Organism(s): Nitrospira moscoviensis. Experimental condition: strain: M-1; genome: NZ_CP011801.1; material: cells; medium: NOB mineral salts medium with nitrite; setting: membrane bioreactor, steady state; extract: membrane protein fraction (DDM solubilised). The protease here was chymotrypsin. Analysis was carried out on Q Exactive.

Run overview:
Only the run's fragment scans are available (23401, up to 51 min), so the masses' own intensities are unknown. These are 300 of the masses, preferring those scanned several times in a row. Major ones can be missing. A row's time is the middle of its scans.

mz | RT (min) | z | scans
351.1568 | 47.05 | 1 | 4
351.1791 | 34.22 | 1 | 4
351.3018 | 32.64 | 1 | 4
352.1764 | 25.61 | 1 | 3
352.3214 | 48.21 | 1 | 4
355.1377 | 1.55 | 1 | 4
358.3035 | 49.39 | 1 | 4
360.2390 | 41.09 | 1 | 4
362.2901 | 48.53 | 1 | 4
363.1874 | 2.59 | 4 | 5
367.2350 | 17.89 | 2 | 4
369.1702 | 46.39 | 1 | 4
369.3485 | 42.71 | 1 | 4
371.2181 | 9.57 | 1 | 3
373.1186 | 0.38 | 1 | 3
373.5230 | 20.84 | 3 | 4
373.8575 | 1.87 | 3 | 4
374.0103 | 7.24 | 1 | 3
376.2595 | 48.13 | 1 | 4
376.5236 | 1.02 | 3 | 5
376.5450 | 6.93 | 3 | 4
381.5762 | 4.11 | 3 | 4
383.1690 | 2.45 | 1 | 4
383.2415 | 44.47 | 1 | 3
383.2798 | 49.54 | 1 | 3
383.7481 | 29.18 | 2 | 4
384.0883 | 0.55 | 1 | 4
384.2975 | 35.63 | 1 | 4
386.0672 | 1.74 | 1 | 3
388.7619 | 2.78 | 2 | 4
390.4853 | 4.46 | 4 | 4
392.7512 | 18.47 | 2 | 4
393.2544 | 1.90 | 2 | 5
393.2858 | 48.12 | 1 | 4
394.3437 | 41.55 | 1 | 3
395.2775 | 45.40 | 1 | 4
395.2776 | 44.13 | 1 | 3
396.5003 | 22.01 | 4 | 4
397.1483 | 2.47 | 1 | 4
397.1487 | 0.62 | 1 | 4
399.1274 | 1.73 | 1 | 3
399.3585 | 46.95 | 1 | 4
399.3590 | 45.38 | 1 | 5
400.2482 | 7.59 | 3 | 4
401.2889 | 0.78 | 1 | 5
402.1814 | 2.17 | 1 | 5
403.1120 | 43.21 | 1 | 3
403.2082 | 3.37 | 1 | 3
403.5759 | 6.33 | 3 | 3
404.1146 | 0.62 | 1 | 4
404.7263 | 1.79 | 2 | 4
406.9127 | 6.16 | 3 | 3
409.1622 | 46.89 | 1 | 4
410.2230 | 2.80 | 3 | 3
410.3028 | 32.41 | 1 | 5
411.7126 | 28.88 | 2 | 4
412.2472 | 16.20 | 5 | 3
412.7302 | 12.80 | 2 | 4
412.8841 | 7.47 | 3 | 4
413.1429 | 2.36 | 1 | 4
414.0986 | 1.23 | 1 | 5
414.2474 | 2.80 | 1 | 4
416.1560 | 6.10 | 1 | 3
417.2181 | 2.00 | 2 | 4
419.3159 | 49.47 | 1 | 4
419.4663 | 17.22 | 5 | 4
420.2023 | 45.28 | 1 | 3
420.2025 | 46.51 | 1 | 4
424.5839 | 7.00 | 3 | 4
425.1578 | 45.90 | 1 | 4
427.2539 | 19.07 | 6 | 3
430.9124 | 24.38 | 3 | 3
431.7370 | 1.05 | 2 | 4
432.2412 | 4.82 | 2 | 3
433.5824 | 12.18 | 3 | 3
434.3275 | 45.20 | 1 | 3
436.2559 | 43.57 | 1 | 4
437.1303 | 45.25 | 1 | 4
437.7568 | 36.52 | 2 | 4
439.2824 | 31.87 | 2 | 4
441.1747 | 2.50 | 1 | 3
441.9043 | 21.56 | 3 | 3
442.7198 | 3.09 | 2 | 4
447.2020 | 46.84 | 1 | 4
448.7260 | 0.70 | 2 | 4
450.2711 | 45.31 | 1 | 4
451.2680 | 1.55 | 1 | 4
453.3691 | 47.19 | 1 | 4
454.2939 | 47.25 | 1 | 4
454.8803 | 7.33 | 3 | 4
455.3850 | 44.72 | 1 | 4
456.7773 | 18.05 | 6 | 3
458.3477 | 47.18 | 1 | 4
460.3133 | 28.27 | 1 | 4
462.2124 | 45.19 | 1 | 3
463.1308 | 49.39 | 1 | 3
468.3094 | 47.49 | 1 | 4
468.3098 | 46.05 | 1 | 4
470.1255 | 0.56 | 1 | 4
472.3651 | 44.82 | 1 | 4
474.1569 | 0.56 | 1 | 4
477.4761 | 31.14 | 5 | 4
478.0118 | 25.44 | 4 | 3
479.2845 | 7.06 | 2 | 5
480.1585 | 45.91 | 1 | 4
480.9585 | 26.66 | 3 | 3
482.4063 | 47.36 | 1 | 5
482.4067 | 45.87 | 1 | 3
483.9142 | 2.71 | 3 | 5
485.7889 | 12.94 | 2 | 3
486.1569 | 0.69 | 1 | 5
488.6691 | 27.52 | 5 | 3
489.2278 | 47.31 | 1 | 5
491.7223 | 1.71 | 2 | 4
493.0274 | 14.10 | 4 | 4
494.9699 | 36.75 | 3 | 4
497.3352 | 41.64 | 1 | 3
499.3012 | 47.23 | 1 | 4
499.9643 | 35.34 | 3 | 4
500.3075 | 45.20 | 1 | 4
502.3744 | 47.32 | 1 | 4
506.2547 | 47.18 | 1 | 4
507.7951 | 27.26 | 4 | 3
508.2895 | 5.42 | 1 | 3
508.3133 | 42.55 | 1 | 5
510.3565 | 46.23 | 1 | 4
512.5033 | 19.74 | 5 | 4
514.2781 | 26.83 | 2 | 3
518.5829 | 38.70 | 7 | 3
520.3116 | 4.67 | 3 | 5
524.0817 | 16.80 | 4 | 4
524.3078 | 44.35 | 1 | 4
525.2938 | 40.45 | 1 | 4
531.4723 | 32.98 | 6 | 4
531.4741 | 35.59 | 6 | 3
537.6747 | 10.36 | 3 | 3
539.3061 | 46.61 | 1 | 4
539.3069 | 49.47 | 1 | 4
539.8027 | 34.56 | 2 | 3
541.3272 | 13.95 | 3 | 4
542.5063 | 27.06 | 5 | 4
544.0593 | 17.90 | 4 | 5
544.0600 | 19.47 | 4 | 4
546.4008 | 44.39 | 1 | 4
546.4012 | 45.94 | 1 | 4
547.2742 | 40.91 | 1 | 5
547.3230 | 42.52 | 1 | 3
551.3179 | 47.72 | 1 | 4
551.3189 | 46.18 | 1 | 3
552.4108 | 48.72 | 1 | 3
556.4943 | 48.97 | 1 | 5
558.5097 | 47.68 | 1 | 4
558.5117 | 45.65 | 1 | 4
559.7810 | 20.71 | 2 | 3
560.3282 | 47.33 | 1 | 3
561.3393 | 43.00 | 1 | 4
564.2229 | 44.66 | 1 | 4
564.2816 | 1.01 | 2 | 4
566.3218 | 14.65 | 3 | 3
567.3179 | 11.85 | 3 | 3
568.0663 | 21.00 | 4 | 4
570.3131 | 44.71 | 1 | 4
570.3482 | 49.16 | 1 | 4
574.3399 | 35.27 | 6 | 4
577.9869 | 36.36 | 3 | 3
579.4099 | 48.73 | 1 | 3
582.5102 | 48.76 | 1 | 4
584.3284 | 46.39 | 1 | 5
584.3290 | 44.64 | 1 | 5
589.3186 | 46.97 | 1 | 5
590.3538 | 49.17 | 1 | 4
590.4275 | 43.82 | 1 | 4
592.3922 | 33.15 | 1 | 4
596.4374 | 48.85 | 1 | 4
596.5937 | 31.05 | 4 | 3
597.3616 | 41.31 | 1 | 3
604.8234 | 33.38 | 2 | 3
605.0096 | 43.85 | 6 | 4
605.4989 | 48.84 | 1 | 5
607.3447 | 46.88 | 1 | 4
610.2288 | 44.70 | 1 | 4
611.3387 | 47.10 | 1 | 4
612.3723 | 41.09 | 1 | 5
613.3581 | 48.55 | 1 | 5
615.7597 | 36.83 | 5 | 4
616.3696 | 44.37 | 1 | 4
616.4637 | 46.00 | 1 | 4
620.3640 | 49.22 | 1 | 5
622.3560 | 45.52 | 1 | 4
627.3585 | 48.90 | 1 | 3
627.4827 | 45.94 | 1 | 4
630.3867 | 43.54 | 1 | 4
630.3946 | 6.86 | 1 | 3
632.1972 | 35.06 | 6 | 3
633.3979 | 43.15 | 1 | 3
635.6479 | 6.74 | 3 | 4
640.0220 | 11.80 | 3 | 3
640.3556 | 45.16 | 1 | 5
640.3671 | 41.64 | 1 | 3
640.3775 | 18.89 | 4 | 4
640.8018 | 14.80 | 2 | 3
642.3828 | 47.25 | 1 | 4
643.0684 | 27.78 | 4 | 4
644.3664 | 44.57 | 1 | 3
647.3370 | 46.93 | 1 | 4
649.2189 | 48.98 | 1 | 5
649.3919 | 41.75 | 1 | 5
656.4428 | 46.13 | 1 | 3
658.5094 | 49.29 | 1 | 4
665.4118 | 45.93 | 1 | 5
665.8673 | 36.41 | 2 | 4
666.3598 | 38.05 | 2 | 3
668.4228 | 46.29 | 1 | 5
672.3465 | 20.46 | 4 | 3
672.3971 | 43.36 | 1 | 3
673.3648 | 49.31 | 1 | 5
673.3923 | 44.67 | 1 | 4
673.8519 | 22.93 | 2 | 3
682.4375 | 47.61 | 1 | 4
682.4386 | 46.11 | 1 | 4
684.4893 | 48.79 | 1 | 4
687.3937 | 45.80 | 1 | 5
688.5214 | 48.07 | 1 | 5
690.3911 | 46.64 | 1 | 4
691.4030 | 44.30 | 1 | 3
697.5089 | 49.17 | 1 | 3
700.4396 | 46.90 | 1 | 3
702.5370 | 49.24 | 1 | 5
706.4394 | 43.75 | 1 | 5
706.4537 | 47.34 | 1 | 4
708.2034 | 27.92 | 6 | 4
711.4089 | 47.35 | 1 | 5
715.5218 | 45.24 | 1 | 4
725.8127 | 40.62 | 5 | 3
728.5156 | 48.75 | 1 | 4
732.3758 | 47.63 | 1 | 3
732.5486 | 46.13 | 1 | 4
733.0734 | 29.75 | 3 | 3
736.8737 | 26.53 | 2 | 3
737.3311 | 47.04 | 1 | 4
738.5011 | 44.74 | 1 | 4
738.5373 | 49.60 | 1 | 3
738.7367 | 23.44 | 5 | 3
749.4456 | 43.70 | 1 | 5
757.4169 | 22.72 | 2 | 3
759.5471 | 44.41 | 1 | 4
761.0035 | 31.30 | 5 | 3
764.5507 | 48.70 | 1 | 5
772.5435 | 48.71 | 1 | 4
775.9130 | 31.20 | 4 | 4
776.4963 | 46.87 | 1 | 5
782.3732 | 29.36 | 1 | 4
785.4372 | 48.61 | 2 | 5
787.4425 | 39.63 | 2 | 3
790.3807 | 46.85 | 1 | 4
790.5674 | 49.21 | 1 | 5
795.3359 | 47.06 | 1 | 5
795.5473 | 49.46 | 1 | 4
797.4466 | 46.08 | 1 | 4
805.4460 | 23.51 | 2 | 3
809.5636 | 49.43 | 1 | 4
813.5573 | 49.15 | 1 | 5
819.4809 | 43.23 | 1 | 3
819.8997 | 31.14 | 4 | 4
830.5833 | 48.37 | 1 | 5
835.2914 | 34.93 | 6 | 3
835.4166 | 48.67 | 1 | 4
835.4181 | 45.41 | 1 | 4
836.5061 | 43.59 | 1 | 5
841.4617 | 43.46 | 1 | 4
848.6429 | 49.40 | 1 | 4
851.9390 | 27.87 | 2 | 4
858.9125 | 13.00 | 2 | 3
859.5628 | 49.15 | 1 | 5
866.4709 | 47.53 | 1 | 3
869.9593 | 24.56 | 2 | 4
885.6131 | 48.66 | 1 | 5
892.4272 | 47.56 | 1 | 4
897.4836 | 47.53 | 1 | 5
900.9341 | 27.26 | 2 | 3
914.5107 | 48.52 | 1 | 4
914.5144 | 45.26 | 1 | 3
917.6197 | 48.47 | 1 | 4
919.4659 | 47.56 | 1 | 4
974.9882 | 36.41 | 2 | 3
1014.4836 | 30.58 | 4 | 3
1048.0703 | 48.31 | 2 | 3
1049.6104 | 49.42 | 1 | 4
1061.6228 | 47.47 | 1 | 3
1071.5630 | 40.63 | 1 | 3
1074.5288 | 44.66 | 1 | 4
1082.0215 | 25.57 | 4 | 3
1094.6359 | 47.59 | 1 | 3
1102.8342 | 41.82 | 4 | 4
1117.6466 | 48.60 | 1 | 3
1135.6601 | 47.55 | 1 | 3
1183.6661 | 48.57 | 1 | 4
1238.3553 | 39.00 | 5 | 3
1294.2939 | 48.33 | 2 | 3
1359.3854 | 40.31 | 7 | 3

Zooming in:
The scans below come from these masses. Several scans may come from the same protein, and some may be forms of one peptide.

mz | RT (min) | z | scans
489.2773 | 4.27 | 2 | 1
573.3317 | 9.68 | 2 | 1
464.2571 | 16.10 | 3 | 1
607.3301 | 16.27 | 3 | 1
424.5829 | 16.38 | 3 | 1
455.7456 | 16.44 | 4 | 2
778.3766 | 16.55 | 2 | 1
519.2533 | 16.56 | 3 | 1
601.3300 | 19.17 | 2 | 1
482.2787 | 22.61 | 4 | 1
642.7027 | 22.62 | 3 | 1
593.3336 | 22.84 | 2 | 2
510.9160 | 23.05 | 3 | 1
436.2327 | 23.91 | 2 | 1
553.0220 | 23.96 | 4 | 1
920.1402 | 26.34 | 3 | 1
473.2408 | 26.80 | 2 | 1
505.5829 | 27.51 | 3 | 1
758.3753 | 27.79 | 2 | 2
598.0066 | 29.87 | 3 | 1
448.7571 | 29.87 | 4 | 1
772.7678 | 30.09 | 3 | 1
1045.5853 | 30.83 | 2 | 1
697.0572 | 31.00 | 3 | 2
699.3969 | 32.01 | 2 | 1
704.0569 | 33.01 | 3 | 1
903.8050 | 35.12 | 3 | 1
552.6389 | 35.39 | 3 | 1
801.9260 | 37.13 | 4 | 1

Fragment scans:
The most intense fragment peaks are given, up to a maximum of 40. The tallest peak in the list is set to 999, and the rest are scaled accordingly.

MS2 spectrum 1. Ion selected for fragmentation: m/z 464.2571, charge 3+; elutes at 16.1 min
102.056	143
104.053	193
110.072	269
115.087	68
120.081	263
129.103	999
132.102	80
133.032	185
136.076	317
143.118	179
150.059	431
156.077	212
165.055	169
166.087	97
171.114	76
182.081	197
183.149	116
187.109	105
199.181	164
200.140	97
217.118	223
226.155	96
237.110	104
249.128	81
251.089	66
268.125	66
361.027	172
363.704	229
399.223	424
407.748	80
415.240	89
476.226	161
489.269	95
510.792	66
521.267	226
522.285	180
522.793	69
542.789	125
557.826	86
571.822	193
Peak assignments: 150.059 y1 +M, 249.128 y2 +V, 476.226 b4, 415.240 b7++ +KPK, 522.285 b9++ +DV, 571.822 b10++ +V, 104.053 imm. M, 120.081 imm. F
Top hit: RFGDKPKDVVVM [0.90]
Protein: 2-oxoacid:ferredoxin oxidoreductase, beta subunit (forB, A0A0K2G8D4)

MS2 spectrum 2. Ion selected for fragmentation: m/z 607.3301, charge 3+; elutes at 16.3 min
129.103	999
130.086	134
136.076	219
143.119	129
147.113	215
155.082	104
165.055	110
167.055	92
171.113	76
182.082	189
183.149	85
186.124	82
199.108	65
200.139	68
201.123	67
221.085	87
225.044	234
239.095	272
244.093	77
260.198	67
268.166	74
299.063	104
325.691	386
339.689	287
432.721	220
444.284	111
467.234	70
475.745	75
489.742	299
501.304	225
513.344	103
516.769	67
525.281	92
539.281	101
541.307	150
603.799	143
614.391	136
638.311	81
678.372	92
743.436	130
Peak assignments: 147.113 y1 +K, 260.198 y2 +L, 444.284 y4 +PS, 501.304 y5 +G, 614.391 y6 +I, 743.436 y7 +E, 541.307 b5, 678.372 b6 +H, 339.689 b6++, 432.721 b8++ +AD, 489.742 b9++ +N, 539.281 b10++ +V, 603.799 b11++ +E, 129.103 y1-H2O, 130.086 y1-NH3, 268.166 internal IGP
Top hit: VRVEGHADNVEIGPSLK [0.99]
Protein: OmpA-like domain-containing protein (NITMOv2_0169, A0A0K2G6X2)

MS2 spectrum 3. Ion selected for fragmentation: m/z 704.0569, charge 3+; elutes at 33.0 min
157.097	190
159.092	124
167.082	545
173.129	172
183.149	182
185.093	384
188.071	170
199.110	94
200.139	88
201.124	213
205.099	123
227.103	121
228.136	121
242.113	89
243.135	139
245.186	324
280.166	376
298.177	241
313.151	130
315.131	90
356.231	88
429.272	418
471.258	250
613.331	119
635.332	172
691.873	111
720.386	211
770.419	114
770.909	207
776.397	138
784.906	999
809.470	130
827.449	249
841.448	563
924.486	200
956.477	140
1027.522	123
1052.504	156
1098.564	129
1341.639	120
Peak assignments: 245.186 y2 +LL, 429.272 y4 +PS, 356.231 b3 +KVQ, 471.258 b4 +D, 613.331 b6 +AA, 635.332 b12++, 691.873 b13++ +L, 720.386 b14++ +G, 784.906 b15++ +E, 841.448 b16++ +L, 776.397 b15-NH3++, 924.486 b18-H2O++, 157.097 internal PS-CO, 167.082 internal PS-H2O, 173.129 internal SL-CO, 185.093 internal PS, 200.139 internal VQ-CO, 201.124 internal SL, 228.136 internal VQ, 243.135 internal EL, 280.166 internal LPS-H2O, 298.177 internal LPS, 315.131 internal QDA
Top hit: KVQDAAGESRINLGELPSLL [0.90]
Protein: OmpA-like domain-containing protein (NITMOv2_0169, A0A0K2G6X2)

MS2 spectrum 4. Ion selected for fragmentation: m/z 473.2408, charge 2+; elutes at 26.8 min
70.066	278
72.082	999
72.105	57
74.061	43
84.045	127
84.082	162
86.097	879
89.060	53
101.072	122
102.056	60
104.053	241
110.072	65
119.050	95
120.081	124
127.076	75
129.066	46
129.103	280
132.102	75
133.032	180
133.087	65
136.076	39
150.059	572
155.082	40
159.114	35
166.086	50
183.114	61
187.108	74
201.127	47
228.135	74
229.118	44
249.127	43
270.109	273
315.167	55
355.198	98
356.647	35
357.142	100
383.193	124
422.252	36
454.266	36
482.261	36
Peak assignments: 150.059 y1 +M, 249.127 y2 +V, 129.066 b2 +GA, 228.135 b3 +V, 315.167 b4 +S, 101.072 a2, 155.082 internal PG, 159.114 internal VS-CO, 187.108 internal VS, 229.118 internal DL, 270.109 internal PGD, 355.198 internal AVSP, 357.142 internal SPGD, 383.193 internal PGDL, 482.261 internal PGDLV, 70.066 imm. P, 72.082 imm. V, 86.097 imm. L/I, 104.053 imm. M
Top hit: GAVSPGDLVM [0.99]
Protein: OmpA-like domain-containing protein (NITMOv2_0169, A0A0K2G6X2)

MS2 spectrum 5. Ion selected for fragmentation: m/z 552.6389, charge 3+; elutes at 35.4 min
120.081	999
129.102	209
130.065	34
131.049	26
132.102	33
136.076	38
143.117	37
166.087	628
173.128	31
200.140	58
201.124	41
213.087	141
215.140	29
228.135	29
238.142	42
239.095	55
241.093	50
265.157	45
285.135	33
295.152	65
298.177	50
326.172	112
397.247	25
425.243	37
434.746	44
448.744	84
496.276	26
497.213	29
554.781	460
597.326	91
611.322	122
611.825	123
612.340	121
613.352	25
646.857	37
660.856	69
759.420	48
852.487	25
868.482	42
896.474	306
Peak assignments: 166.087 y1 +F, 265.157 y2 +V, 228.135 b2 +NL, 612.340 b5 +IRD, 759.420 b6 +F, 896.474 b7 +H, 448.744 b7++, 554.781 b9++ +PD, 611.322 b10++ +L, 660.856 b11++ +V, 200.140 a2, 868.482 a7, 213.087 internal PD, 285.135 internal FH, 326.172 internal PDL, 425.243 internal PDLV, 496.276 internal PDLVA, 497.213 internal DFHP, 120.081 imm. F, 611.825 b10++ 13C
Top hit: NLIRDFHPDLVAVF [0.98]
Protein: Glucose-1-phosphate adenylyltransferase (glgC3, A0A0K2GHD2)

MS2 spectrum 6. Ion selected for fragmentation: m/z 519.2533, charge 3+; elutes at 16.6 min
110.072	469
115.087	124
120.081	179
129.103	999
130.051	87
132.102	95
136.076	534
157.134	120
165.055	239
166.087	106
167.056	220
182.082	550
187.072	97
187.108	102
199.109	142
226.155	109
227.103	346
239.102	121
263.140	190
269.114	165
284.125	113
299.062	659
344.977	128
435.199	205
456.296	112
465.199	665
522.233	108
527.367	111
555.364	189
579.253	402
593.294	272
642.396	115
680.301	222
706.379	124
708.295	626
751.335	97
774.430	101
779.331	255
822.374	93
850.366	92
Peak assignments: 182.082 y1 +Y, 239.102 y2 +G, 465.199 y4 +PE, 593.294 y5 +K, 706.379 y6 +I, 435.199 b3 +RYD, 522.233 b4 +S, 579.253 b5 +G, 708.295 b6 +E, 779.331 b7 +A, 850.366 b8 +A, 680.301 a6, 751.335 a7, 822.374 a8, 187.072 internal GE, 199.109 internal PE-CO, 226.155 internal KP, 227.103 internal PE, 284.125 internal PEG, 136.076 imm. Y
Top hit: RYDSGEAAIKPEGY [0.99]
Protein: OmpA-like domain-containing protein (NITMOv2_0169, A0A0K2G6X2)

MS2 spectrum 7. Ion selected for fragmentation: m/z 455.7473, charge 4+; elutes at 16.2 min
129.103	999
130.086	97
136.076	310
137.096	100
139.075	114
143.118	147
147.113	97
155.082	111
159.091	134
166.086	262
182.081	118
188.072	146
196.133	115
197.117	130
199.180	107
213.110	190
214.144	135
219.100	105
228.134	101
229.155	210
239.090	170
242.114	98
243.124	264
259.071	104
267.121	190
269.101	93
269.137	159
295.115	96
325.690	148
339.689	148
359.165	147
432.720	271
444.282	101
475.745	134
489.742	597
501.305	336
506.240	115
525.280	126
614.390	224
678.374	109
The same neutral mass as scan 2, in a different charge state and at about the same time. The peaks in common include that scan's b6, b6++, b8++, b9++, y1, y4, y5 and y6.
Peak assignments: 147.113 y1 +K, 444.282 y4 +PSL, 501.305 y5 +G, 614.390 y6 +I, 678.374 b6, 339.689 b6++, 432.720 b8++ +AD, 489.742 b9++ +N, 129.103 y1-H2O, 130.086 y1-NH3, 242.114 internal GPS
Top hit: VRVEGHADNVEIGPSLK [0.90]
Protein: OmpA-like domain-containing protein (NITMOv2_0169, A0A0K2G6X2)

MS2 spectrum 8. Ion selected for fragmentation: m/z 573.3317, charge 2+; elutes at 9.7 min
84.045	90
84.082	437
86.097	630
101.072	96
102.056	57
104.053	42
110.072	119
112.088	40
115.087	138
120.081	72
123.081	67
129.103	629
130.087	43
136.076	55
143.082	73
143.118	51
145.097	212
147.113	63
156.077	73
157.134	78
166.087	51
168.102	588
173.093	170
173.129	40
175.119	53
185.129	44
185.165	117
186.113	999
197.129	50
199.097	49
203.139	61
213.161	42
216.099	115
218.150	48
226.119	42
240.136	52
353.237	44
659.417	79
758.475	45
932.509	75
Peak assignments: 147.113 y1 +K, 218.150 y2 +A, 659.417 y6, 758.475 y7 +V, 173.093 b2 +TA, 129.103 y1-H2O, 130.087 y1-NH3, 145.097 a2, 84.045 imm. E-H2O, 84.082 imm. K-NH3, 86.097 imm. L/I, 101.072 imm. Q, 102.056 imm. E
Top hit: TASQVAEKIAK [0.85]
Protein: Uncharacterized protein (NITMOv2_3415, A0A0K2GGR2)

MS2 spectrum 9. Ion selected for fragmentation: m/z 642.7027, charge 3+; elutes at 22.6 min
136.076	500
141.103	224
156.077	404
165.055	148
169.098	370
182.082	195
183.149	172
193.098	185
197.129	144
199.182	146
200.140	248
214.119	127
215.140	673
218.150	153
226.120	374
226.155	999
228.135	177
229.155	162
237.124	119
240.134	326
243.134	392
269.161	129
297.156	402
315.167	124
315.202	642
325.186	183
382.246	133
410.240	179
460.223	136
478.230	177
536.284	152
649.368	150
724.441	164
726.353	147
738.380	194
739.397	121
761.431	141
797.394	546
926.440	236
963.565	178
Peak assignments: 218.150 y2 +KA, 315.202 y3 +P, 724.441 y8, 963.565 y11 +PAA, 478.230 b4, 738.380 b6 +FL, 200.140 y2-H2O, 460.223 b4-H2O, 193.098 a2, 226.120 internal PAG, 240.134 internal PAA, 297.156 internal APAG, 410.240 internal PAGAI, 136.076 imm. Y
Top hit: GYKEFLPKPAAPAGAIPKA [0.90]
Protein: 2-oxoacid:ferredoxin oxidoreductase, beta subunit (forB, A0A0K2G8D4)

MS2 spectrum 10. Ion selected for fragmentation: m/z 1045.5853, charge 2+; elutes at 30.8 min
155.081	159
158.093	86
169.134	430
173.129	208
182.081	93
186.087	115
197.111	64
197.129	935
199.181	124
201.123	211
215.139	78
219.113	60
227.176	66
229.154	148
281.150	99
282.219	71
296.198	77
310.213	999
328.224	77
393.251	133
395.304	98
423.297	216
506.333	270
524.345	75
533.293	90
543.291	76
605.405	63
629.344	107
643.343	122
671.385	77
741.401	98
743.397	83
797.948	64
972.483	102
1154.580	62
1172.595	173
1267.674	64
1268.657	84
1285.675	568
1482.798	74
Peak assignments: 182.081 y1 +Y, 281.150 y2 +V, 186.087 b2 +NA, 543.291 b5 +KTQ, 671.385 b6 +K, 972.483 b9 +EGD, 1172.595 b11 +SI, 1285.675 b12 +I, 643.343 b12++, 741.401 b14++ +PV, 797.948 b15++ +I, 1154.580 b11-H2O, 1267.674 b12-H2O, 1268.657 b12-NH3, 158.093 a2, 310.213 internal IPV, 328.224 internal IIT, 423.297 internal IIPV, 524.345 internal PVIIT
Top hit: NAKTQKEGDSIIPVIITVY at M+1 [0.99]
Protein: Large ribosomal subunit protein uL11 (rplK, A0A0K2G9T3)

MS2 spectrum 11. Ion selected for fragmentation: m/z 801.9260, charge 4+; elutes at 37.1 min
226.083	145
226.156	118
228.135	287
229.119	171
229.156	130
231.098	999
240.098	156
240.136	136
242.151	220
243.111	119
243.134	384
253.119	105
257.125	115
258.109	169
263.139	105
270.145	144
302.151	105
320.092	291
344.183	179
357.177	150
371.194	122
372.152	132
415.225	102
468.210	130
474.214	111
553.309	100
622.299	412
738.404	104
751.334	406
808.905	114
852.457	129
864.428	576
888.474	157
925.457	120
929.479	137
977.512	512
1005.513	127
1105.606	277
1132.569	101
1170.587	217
Peak assignments: 622.299 y6, 751.334 y7 +E, 864.428 y8 +I, 977.512 y9 +I, 1105.606 y10 +K, 553.309 y10++, 738.404 y14++, 852.457 y16++ +DL, 231.098 b2 +TE, 344.183 b3 +I, 415.225 b4 +A, 1132.569 b10, 808.905 b15++, 929.479 b8-NH3, 228.135 internal LN, 229.119 internal DL, 242.151 internal GAI, 243.134 internal EI, 257.125 internal NAA, 258.109 internal AAD, 371.194 internal AADL, 372.152 internal NAAD
Top hit: TEIAQKKM[Oxidation]ADLNAADLEGAIKIIEGTARSM [0.90]
Protein: Large ribosomal subunit protein uL11 (rplK, A0A0K2G9T3)

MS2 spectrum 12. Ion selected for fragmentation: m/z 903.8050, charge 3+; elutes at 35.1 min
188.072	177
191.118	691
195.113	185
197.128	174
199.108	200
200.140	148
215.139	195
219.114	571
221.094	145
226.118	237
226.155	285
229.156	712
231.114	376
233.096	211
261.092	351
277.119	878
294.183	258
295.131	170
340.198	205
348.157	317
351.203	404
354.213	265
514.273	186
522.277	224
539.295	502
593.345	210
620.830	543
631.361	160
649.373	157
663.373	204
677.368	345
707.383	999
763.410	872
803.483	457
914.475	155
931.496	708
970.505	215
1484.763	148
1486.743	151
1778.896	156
Peak assignments: 295.131 y2 +EF, 1778.896 y17, 649.373 b7, 763.410 b8 +N, 931.496 b10 +PA, 277.119 y2-H2O, 631.361 b7-H2O, 914.475 b10-NH3, 970.505 b21-H2O++, 197.128 a2, 294.183 a3, 226.118 internal PAG, 351.203 internal PPVG, 354.213 internal PAGK, 539.295 internal PAGKAN
Top hit: [Gln->pyro-Glu]-QIPAGKANPAPPVGPSLGQHGVNIMEF [0.60]
Protein: Large ribosomal subunit protein uL11 (rplK, A0A0K2G9T3), if the peptide is right

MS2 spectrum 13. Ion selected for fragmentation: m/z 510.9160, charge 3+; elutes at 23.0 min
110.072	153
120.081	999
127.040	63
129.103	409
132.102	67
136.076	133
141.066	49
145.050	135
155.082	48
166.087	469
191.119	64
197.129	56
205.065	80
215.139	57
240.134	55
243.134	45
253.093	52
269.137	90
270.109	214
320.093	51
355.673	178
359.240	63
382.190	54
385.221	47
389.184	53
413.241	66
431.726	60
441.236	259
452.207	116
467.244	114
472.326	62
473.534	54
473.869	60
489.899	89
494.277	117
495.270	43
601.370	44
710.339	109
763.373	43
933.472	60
Peak assignments: 166.087 y1 +F, 494.277 b4, 763.373 b7 +PGD, 382.190 b7++, 431.726 b8++ +V, 933.472 b9 +A, 467.244 b9++, 155.082 internal PG, 205.065 internal M[Oxidation]G, 253.093 internal DH, 270.109 internal PGD, 320.093 internal M[Oxidation]GD, 110.072 imm. H, 120.081 imm. F
Top hit: KLDHPGDVAM[Oxidation]GDLF [0.90]
Protein: OmpA-like domain-containing protein (NITMOv2_0169, A0A0K2G6X2)

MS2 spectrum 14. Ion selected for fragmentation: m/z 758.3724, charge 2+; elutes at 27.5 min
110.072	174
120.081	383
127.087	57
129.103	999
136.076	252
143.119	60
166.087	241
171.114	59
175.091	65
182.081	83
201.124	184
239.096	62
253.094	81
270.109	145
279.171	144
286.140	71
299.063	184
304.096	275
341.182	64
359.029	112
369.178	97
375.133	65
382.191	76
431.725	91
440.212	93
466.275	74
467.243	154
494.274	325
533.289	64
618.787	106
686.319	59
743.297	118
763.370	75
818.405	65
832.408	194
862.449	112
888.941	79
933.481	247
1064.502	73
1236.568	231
Peak assignments: 166.087 y1 +F, 279.171 y2 +L, 494.274 b4, 763.370 b7 +PGD, 382.191 b7++, 862.449 b8 +V, 431.725 b8++, 933.481 b9 +A, 467.243 b9++, 1236.568 b12 +MGD, 618.787 b12++, 466.275 a4, 270.109 internal PGD, 286.140 internal DVA, 304.096 internal MGD, 369.178 internal PGDV, 375.133 internal AMGD, 440.212 internal PGDVA, 110.072 imm. H, 120.081 imm. F
Top hit: KLDHPGDVAMGDLF at M+1 [0.99]
Protein: OmpA-like domain-containing protein (NITMOv2_0169, A0A0K2G6X2)

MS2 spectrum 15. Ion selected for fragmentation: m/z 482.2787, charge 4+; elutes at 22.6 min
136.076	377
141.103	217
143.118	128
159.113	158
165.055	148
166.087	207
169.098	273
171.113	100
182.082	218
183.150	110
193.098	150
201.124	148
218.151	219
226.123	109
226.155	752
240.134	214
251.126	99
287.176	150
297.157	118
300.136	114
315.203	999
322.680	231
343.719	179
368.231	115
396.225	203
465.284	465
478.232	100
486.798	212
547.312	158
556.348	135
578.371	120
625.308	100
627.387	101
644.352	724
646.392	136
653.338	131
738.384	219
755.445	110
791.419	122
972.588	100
Same neutral mass as scan 9, in a different charge state and at about the same time. Recurring here: scan 9's b4, b6, y2 and y3.
Peak assignments: 218.151 y2 +KA, 315.203 y3 +P, 556.348 y6 +GAI, 627.387 y7 +A, 478.232 b4, 625.308 b5 +F, 738.384 b6 +L, 201.124 y2-NH3, 193.098 a2, 240.134 internal PAA, 297.157 internal APAG, 368.231 internal KPAA, 465.284 internal PKPAA, 136.076 imm. Y
Top hit: GYKEFLPKPAAPAGAIPKA [0.90]
Protein: 2-oxoacid:ferredoxin oxidoreductase, beta subunit (forB, A0A0K2G8D4)

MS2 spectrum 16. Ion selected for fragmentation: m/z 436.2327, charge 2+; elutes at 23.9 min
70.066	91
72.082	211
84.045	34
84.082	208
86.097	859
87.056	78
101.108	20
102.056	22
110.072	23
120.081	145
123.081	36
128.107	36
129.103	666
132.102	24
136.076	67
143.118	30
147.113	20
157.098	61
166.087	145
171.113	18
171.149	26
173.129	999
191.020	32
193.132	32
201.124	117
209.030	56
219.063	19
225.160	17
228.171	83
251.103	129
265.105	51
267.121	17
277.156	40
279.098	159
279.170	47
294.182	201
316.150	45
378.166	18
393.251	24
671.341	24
Peak assignments: 166.087 y1 +F, 294.182 y2 +K, 393.251 y3 +V, 671.341 y5 +DY, 201.124 b2 +SL, 316.150 b3 +D, 277.156 y2-NH3, 173.129 a2, 228.171 internal VK, 251.103 internal DY-CO, 279.098 internal DY, 378.166 internal DYV, 72.082 imm. V, 84.082 imm. K-NH3, 86.097 imm. L/I, 101.108 imm. K, 120.081 imm. F, 136.076 imm. Y
Top hit: SLDYVKF [0.99]
Protein: 2-oxoacid:ferredoxin oxidoreductase, beta subunit (forB, A0A0K2G8D4)

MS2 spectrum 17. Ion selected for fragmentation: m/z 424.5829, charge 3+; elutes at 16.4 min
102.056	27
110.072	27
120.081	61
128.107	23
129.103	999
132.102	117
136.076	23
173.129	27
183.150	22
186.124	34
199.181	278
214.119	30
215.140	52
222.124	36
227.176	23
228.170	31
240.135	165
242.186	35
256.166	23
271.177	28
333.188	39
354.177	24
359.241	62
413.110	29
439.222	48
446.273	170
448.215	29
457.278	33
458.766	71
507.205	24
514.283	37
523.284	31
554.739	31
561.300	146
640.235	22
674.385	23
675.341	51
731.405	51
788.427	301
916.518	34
Peak assignments: 132.102 y1 +L, 359.241 y3 +AR, 446.273 y4 +S, 561.300 y5 +D, 674.385 y6 +I, 731.405 y7 +G, 788.427 y8 +G, 916.518 y9 +K, 458.766 y9++, 523.284 y10++ +E, 227.176 b2 +LI, 271.177 y2-NH3, 514.283 y10-H2O++, 199.181 a2, 186.124 internal KG, 102.056 imm. E
Top hit: LIEKGGIDSARL [0.99]
Protein: OmpA-like domain-containing protein (NITMOv2_0169, A0A0K2G6X2)

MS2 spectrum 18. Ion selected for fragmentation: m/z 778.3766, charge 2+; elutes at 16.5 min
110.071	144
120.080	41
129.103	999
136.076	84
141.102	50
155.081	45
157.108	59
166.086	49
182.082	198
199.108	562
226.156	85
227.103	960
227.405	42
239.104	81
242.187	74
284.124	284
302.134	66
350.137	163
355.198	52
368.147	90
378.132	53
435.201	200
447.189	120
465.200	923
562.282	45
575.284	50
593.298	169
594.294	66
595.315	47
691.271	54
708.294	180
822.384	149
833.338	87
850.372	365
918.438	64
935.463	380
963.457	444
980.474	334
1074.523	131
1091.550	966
The same neutral mass as scan 6, at another charge and at about the same time. Shared peaks include scan 6's b3, b6, b8, y1, y2, y4 and y5.
Peak assignments: 182.082 y1 +Y, 239.104 y2 +G, 368.147 y3 +E, 465.200 y4 +P, 593.298 y5 +K, 435.201 b3 +RYD, 708.294 b6 +SGE, 850.372 b8 +AA, 963.457 b9 +I, 1091.550 b10 +K, 350.137 y3-H2O, 447.189 y4-H2O, 575.284 y5-H2O, 691.271 b6-NH3, 833.338 b8-NH3, 1074.523 b10-NH3, 935.463 a9, 199.108 internal PE-CO, 226.156 internal KP, 227.103 internal PE, 242.187 internal IK, 284.124 internal PEG, 355.198 internal KPE, 136.076 imm. Y
Top hit: RYDSGEAAIKPEGY [0.99]
Protein: OmpA-like domain-containing protein (NITMOv2_0169, A0A0K2G6X2)

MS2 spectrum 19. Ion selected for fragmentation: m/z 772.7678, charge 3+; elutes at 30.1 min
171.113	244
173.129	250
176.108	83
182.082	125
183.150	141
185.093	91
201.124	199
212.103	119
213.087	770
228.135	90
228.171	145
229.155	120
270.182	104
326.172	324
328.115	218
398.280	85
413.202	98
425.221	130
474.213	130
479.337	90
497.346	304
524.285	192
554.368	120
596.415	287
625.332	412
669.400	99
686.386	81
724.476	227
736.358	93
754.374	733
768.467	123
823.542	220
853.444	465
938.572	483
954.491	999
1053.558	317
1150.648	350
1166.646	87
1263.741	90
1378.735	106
Peak assignments: 182.082 y1 +Y, 425.221 y3 +RS, 524.285 y4 +V, 625.332 y5 +T, 754.374 y6 +E, 853.444 y7 +V, 954.491 y8 +T, 1053.558 y9 +V, 1166.646 y10 +L, 1378.735 y12 +PD, 171.113 b2 +AV, 270.182 b3 +V, 398.280 b4 +K, 497.346 b5 +V, 596.415 b6 +V, 724.476 b7 +Q, 823.542 b8 +V, 938.572 b9 +D, 1150.648 b11 +PD, 1263.741 b12 +L, 736.358 y6-H2O, 479.337 b5-H2O, 173.129 internal VT-CO, 185.093 internal DP-CO, 201.124 internal VT, 213.087 internal DP, 228.135 internal VQ, 228.171 internal VK, 326.172 internal PDL, 328.115 internal DPD
Top hit: AVVKVVQVDPDLVTVETVRSY [0.99]
Protein: OmpA-like domain-containing protein (NITMOv2_0169, A0A0K2G6X2)

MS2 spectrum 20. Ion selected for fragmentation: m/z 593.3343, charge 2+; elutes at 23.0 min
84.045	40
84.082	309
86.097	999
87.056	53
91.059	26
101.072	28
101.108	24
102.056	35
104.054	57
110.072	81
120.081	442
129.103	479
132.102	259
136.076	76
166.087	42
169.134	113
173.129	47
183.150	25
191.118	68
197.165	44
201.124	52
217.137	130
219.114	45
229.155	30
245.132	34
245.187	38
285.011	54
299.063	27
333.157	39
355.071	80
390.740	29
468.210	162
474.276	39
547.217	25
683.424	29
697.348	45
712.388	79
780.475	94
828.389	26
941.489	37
Peak assignments: 132.102 y1 +L, 245.187 y2 +L, 712.388 y7, 245.132 b2 +IM, 474.276 b4 +KT, 217.137 a2, 468.210 internal PPASD, 84.082 imm. K-NH3, 86.097 imm. L/I, 101.108 imm. K, 104.054 imm. M
Top hit: IMKTPPASDLL [0.90]
Protein: Large ribosomal subunit protein uL11 (rplK, A0A0K2G9T3)

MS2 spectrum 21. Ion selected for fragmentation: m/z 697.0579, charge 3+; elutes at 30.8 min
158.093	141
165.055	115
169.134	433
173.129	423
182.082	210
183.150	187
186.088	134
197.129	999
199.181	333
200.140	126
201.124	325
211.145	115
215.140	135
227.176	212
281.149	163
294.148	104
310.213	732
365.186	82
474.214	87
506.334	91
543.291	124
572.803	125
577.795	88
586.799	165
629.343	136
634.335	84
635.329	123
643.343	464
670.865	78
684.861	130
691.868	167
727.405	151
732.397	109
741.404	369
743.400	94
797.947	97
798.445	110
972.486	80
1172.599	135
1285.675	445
Peak assignments: 182.082 y1 +Y, 281.149 y2 +V, 186.088 b2 +NA, 543.291 b5 +KTQ, 972.486 b9, 1172.599 b11 +SI, 586.799 b11++, 1285.675 b12 +I, 643.343 b12++, 691.868 b13++ +P, 741.404 b14++ +V, 797.947 b15++ +I, 577.795 b11-H2O++, 634.335 b12-H2O++, 732.397 b14-H2O++, 158.093 a2, 310.213 internal IPV, 798.445 b15++ 13C
Top hit: NAKTQKEGDSIIPVIITVY [0.99]
Protein: Large ribosomal subunit protein uL11 (rplK, A0A0K2G9T3)

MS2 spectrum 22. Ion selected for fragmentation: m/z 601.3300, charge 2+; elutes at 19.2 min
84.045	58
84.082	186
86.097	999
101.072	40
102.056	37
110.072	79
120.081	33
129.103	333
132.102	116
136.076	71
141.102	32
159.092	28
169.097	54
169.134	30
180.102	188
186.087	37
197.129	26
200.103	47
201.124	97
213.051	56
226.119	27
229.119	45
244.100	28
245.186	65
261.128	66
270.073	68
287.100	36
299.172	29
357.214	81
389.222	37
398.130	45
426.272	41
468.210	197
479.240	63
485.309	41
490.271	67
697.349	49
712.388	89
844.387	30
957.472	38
Relative to scan 20, this peptide measures about 15.99 Da heavier. Recurring here: that scan's y1, y2 and y7. Moved by the same mass: that scan's b2 to 261.128, b4 to 490.271.
Peak assignments: 132.102 y1 +L, 245.186 y2 +L, 712.388 y7, 261.128 b2 +IM[Oxidation], 389.222 b3 +K, 490.271 b4 +T, 957.472 b9, 479.240 b9++, 197.129 b2-CH4SO, 426.272 b4-CH4SO, 141.102 internal PA-CO, 169.097 internal PA, 201.124 internal DL-CO, 229.119 internal DL, 468.210 internal PPASD, 84.082 imm. K-NH3, 86.097 imm. L/I
Top hit: IM[Oxidation]KTPPASDLL [0.99]
Protein: Large ribosomal subunit protein uL11 (rplK, A0A0K2G9T3)

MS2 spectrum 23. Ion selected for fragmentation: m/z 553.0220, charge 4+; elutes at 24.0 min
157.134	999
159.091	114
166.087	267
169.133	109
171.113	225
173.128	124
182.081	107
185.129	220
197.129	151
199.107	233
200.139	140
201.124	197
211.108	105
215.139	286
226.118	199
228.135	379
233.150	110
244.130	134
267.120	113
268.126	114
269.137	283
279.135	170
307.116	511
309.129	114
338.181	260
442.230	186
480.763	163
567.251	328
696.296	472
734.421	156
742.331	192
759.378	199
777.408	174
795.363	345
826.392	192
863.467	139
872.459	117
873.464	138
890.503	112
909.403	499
Peak assignments: 182.081 y1 +Y, 338.181 y2 +R, 567.251 y4 +ND, 696.296 y5 +E, 795.363 y6 +V, 909.403 y7 +N, 742.331 y12++, 185.129 b2 +AI, 157.134 a2, 442.230 internal PTDK
Top hit: AIPTDKVMEDAKNVENDRY at M+1 [0.90]
Protein: 2-oxoacid:ferredoxin oxidoreductase, beta subunit (forB, A0A0K2G8D4)

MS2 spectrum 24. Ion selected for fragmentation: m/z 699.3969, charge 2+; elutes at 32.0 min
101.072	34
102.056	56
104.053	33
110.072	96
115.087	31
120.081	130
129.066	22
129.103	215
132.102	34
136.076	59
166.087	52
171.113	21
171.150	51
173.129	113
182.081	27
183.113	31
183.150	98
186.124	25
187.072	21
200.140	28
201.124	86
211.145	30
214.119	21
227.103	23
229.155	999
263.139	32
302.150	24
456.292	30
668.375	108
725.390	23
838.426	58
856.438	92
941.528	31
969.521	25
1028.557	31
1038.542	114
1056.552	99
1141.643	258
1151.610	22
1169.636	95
Peak assignments: 132.102 y1 +L, 229.155 y2 +P, 201.124 b2 +TV, 456.292 b4 +VR, 668.375 b6 +PD, 725.390 b7 +G, 856.438 b8 +M, 969.521 b9 +I, 1056.552 b10 +S, 1169.636 b11 +L, 211.145 y2-H2O, 183.113 b2-H2O, 838.426 b8-H2O, 1038.542 b10-H2O, 173.129 a2, 941.528 a9, 1028.557 a10, 1141.643 a11, 104.053 imm. M
Top hit: TVVRPDGMISLPL [0.99]
Protein: Uncharacterized protein (NITMOv2_3415, A0A0K2GGR2)

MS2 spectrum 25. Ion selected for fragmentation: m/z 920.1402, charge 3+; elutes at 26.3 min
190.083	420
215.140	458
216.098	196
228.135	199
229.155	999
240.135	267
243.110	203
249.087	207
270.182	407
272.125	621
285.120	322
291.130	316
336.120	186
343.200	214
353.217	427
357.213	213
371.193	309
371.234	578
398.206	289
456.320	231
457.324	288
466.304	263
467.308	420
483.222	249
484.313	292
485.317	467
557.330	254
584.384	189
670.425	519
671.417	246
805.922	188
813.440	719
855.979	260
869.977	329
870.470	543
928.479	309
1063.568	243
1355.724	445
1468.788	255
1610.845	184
Peak assignments: 190.083 y2 +GN, 291.130 y3 +T, 216.098 b3 +SAG, 813.440 b16++, 869.977 b17++ +L, 285.120 b4-H2O, 398.206 b5-H2O
Top hit: SAGSIQKTTPRDGIVNLITGDNQTTGN [0.60]
Protein: OmpA-like domain-containing protein (NITMOv2_0169, A0A0K2G6X2), if the peptide is right

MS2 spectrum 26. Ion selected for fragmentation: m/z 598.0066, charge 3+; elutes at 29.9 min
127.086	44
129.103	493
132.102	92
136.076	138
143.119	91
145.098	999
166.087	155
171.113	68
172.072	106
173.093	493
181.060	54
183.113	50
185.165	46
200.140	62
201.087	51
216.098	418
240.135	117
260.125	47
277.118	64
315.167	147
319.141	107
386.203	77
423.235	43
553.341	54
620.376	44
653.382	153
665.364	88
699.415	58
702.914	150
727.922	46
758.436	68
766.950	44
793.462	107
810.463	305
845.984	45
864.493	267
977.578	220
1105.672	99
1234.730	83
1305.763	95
Compared with scan 8, the neutral mass is about 646.35 Da heavier. Recurring here: scan 8's b2. Shifted by that mass: that scan's y1 to 793.462 (y6 here), y2 to 864.493 (y7 here), y6 to 1305.763 (y11 here).
Peak assignments: 166.087 y1 +F, 665.364 y5, 793.462 y6 +K, 864.493 y7 +A, 977.578 y8 +I, 1105.672 y9 +K, 553.341 y9++, 1234.730 y10 +E, 1305.763 y11 +A, 653.382 y11++, 702.914 y12++ +V, 766.950 y13++ +Q, 810.463 y14++ +S, 845.984 y15++ +A, 173.093 b2 +TA, 260.125 b3 +S, 277.118 y2-H2O, 758.436 y13-NH3++, 145.098 a2, 143.119 internal VA-CO, 171.113 internal VA, 200.140 internal AK, 201.087 internal AE, 216.098 internal SQ, 315.167 internal SQV, 386.203 internal ASQV
Top hit: TASQVAEKIAKRLTEF [0.99]
Protein: Uncharacterized protein (NITMOv2_3415, A0A0K2GGR2)

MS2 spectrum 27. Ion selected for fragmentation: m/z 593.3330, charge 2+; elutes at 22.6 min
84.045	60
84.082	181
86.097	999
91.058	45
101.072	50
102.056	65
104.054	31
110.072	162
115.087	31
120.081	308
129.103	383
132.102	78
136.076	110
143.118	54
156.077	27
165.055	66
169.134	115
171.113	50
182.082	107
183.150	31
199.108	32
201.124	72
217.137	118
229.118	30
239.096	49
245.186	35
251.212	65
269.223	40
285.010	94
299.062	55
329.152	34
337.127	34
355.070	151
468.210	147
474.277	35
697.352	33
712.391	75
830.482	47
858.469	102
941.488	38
Same precursor as scan 20 and at about the same time. The peaks in common include that scan's b4, y1, y2 and y7.
Peak assignments: 132.102 y1 +L, 245.186 y2 +L, 712.391 y7, 474.277 b4, 941.488 b9, 217.137 a2, 468.210 internal PPASD, 84.082 imm. K-NH3, 86.097 imm. L/I, 104.054 imm. M
Top hit: IMKTPPASDLL [0.90]
Protein: Large ribosomal subunit protein uL11 (rplK, A0A0K2G9T3)

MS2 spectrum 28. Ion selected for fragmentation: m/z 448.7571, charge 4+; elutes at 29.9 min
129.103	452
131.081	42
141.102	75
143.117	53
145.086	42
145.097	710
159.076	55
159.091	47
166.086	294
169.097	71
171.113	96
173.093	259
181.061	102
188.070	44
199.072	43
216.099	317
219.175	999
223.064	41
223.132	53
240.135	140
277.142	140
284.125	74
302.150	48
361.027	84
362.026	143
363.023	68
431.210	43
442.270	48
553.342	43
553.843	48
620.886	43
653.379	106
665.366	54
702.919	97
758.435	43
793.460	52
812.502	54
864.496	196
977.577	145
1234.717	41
The same neutral mass as scan 26, at another charge and at about the same time. Recurring here: that scan's y5, y6, y7, y8, y9++, y10, y11++ and y12++.
Peak assignments: 166.086 y1 +F, 665.366 y5, 793.460 y6 +K, 864.496 y7 +A, 977.577 y8 +I, 553.342 y9++ +K, 1234.717 y10 +E, 653.379 y11++ +A, 702.919 y12++ +V, 173.093 b2 +TA, 758.435 y13-NH3++, 145.097 a2, 442.270 internal AEKI, 553.843 y9++ 13C
Top hit: TASQVAEKIAKRLTEF [0.99]
Protein: Uncharacterized protein (NITMOv2_3415, A0A0K2GGR2)

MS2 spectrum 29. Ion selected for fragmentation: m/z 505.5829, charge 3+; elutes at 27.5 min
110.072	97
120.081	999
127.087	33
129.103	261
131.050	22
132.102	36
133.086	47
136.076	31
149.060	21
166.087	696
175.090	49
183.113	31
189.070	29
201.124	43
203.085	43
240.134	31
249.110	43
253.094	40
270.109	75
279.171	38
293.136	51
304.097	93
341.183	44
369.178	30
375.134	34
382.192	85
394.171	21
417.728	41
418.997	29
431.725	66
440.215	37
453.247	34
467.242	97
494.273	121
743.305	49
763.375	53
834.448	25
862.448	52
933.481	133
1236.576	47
Against scan 13, the neutral mass is about 16.00 Da lighter. Shared peaks include scan 13's b4, b7, b7++, b8++, b9, b9++ and y1.
Peak assignments: 166.087 y1 +F, 279.171 y2 +L, 494.273 b4, 763.375 b7 +PGD, 382.192 b7++, 862.448 b8 +V, 431.725 b8++, 933.481 b9 +A, 467.242 b9++, 1236.576 b12 +MGD, 834.448 a8, 175.090 internal AM-CO, 189.070 internal MG, 203.085 internal AM, 253.094 internal DH, 270.109 internal PGD, 304.097 internal MGD, 369.178 internal PGDV, 375.134 internal AMGD, 440.215 internal PGDVA, 110.072 imm. H, 120.081 imm. F
Top hit: KLDHPGDVAMGDLF [0.90]
Protein: OmpA-like domain-containing protein (NITMOv2_0169, A0A0K2G6X2)

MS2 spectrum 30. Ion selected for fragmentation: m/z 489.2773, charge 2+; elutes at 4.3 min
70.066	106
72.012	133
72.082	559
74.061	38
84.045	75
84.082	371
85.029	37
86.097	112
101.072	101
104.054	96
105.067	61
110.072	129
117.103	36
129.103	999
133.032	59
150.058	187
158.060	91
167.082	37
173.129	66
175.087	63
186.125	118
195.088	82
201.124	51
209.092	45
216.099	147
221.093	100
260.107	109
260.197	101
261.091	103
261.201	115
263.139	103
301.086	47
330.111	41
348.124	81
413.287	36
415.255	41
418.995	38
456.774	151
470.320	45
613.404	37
Peak assignments: 150.058 y1 +M, 186.125 b2 +GK, 413.287 b4 +KV, 613.404 b6 +TV, 260.107 y2-H2O, 261.091 y2-NH3, 348.124 y3-NH3, 72.082 imm. V, 74.061 imm. T, 84.045 imm. Q-NH3, 84.082 imm. K-NH3, 101.072 imm. Q, 104.054 imm. M
Top hit: GKKVTVSQM [0.80]
Protein: 2-oxoacid:ferredoxin oxidoreductase, beta subunit (forB, A0A0K2G8D4), if the peptide is right

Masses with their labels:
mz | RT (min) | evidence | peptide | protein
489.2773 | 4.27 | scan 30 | GKKVTVSQM (uncertain) | forB, if the peptide is right
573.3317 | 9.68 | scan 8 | TASQVAEKIAK | Uncharacterized protein (A0A0K2GGR2)
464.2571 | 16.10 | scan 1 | RFGDKPKDVVVM | forB
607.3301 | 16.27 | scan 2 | VRVEGHADNVEIGPSLK | OmpA-like domain-containing protein (A0A0K2G6X2)
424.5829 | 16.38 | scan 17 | LIEKGGIDSARL | OmpA-like domain-containing protein (A0A0K2G6X2)
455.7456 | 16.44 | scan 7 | VRVEGHADNVEIGPSLK | OmpA-like domain-containing protein (A0A0K2G6X2)
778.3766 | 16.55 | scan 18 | RYDSGEAAIKPEGY | OmpA-like domain-containing protein (A0A0K2G6X2)
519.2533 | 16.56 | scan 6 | RYDSGEAAIKPEGY | OmpA-like domain-containing protein (A0A0K2G6X2)
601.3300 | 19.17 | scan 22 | IM[Oxidation]KTPPASDLL | rplK
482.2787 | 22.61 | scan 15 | GYKEFLPKPAAPAGAIPKA | forB
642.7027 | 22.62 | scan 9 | GYKEFLPKPAAPAGAIPKA | forB
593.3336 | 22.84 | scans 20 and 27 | IMKTPPASDLL | rplK
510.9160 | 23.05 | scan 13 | KLDHPGDVAM[Oxidation]GDLF | OmpA-like domain-containing protein (A0A0K2G6X2)
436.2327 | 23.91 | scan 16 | SLDYVKF | forB
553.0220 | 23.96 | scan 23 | AIPTDKVMEDAKNVENDRY at M+1 | forB
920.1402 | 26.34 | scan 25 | SAGSIQKTTPRDGIVNLITGDNQTTGN (uncertain) | OmpA-like domain-containing protein (A0A0K2G6X2), if the peptide is right
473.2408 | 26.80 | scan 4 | GAVSPGDLVM | OmpA-like domain-containing protein (A0A0K2G6X2)
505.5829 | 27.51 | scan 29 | KLDHPGDVAMGDLF | OmpA-like domain-containing protein (A0A0K2G6X2)
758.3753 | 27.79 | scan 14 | KLDHPGDVAMGDLF at M+1 | OmpA-like domain-containing protein (A0A0K2G6X2)
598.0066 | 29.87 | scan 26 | TASQVAEKIAKRLTEF | Uncharacterized protein (A0A0K2GGR2)
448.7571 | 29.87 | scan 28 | TASQVAEKIAKRLTEF | Uncharacterized protein (A0A0K2GGR2)
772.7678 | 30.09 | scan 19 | AVVKVVQVDPDLVTVETVRSY | OmpA-like domain-containing protein (A0A0K2G6X2)
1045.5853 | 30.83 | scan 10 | NAKTQKEGDSIIPVIITVY at M+1 | rplK
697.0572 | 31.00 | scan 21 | NAKTQKEGDSIIPVIITVY | rplK
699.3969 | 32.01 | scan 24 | TVVRPDGMISLPL | Uncharacterized protein (A0A0K2GGR2)
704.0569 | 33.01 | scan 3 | KVQDAAGESRINLGELPSLL | OmpA-like domain-containing protein (A0A0K2G6X2)
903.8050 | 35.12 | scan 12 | [Gln->pyro-Glu]-QIPAGKANPAPPVGPSLGQHGVNIMEF (uncertain) | rplK, if the peptide is right
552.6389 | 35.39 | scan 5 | NLIRDFHPDLVAVF | glgC3
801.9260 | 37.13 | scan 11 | TEIAQKKM[Oxidation]ADLNAADLEGAIKIIEGTARSM | rplK

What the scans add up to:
- Scans 1, 9, 15, 16 and 23: 4 peptides of 2-oxoacid:ferredoxin oxidoreductase, beta subunit (forB, A0A0K2G8D4). These scans cover residues 2-8, 115-126, 244-262 and 281-299 of its 299 residues. Scan 30 may belong here too.
- Scans 2, 3, 4, 6, 7, 13, 14, 17, 18, 19 and 29: 7 peptides of OmpA-like domain-containing protein (NITMOv2_0169, A0A0K2G6X2). These scans cover residues 80-93, 119-149, 294-327, 346-362 and 383-394 of its 519 residues. Scan 25 may belong here too.
- Scans 8, 24, 26 and 28: 3 peptides of Uncharacterized protein (NITMOv2_3415, A0A0K2GGR2). These scans cover residues 75-87 and 97-112 of its 215 residues.
- Scans 10, 11, 20, 21, 22 and 27: 3 peptides of Large ribosomal subunit protein uL11 (rplK, A0A0K2G9T3). These scans cover residues 43-61, 69-79 and 106-135 of its 141 residues. Scan 12 may belong here too.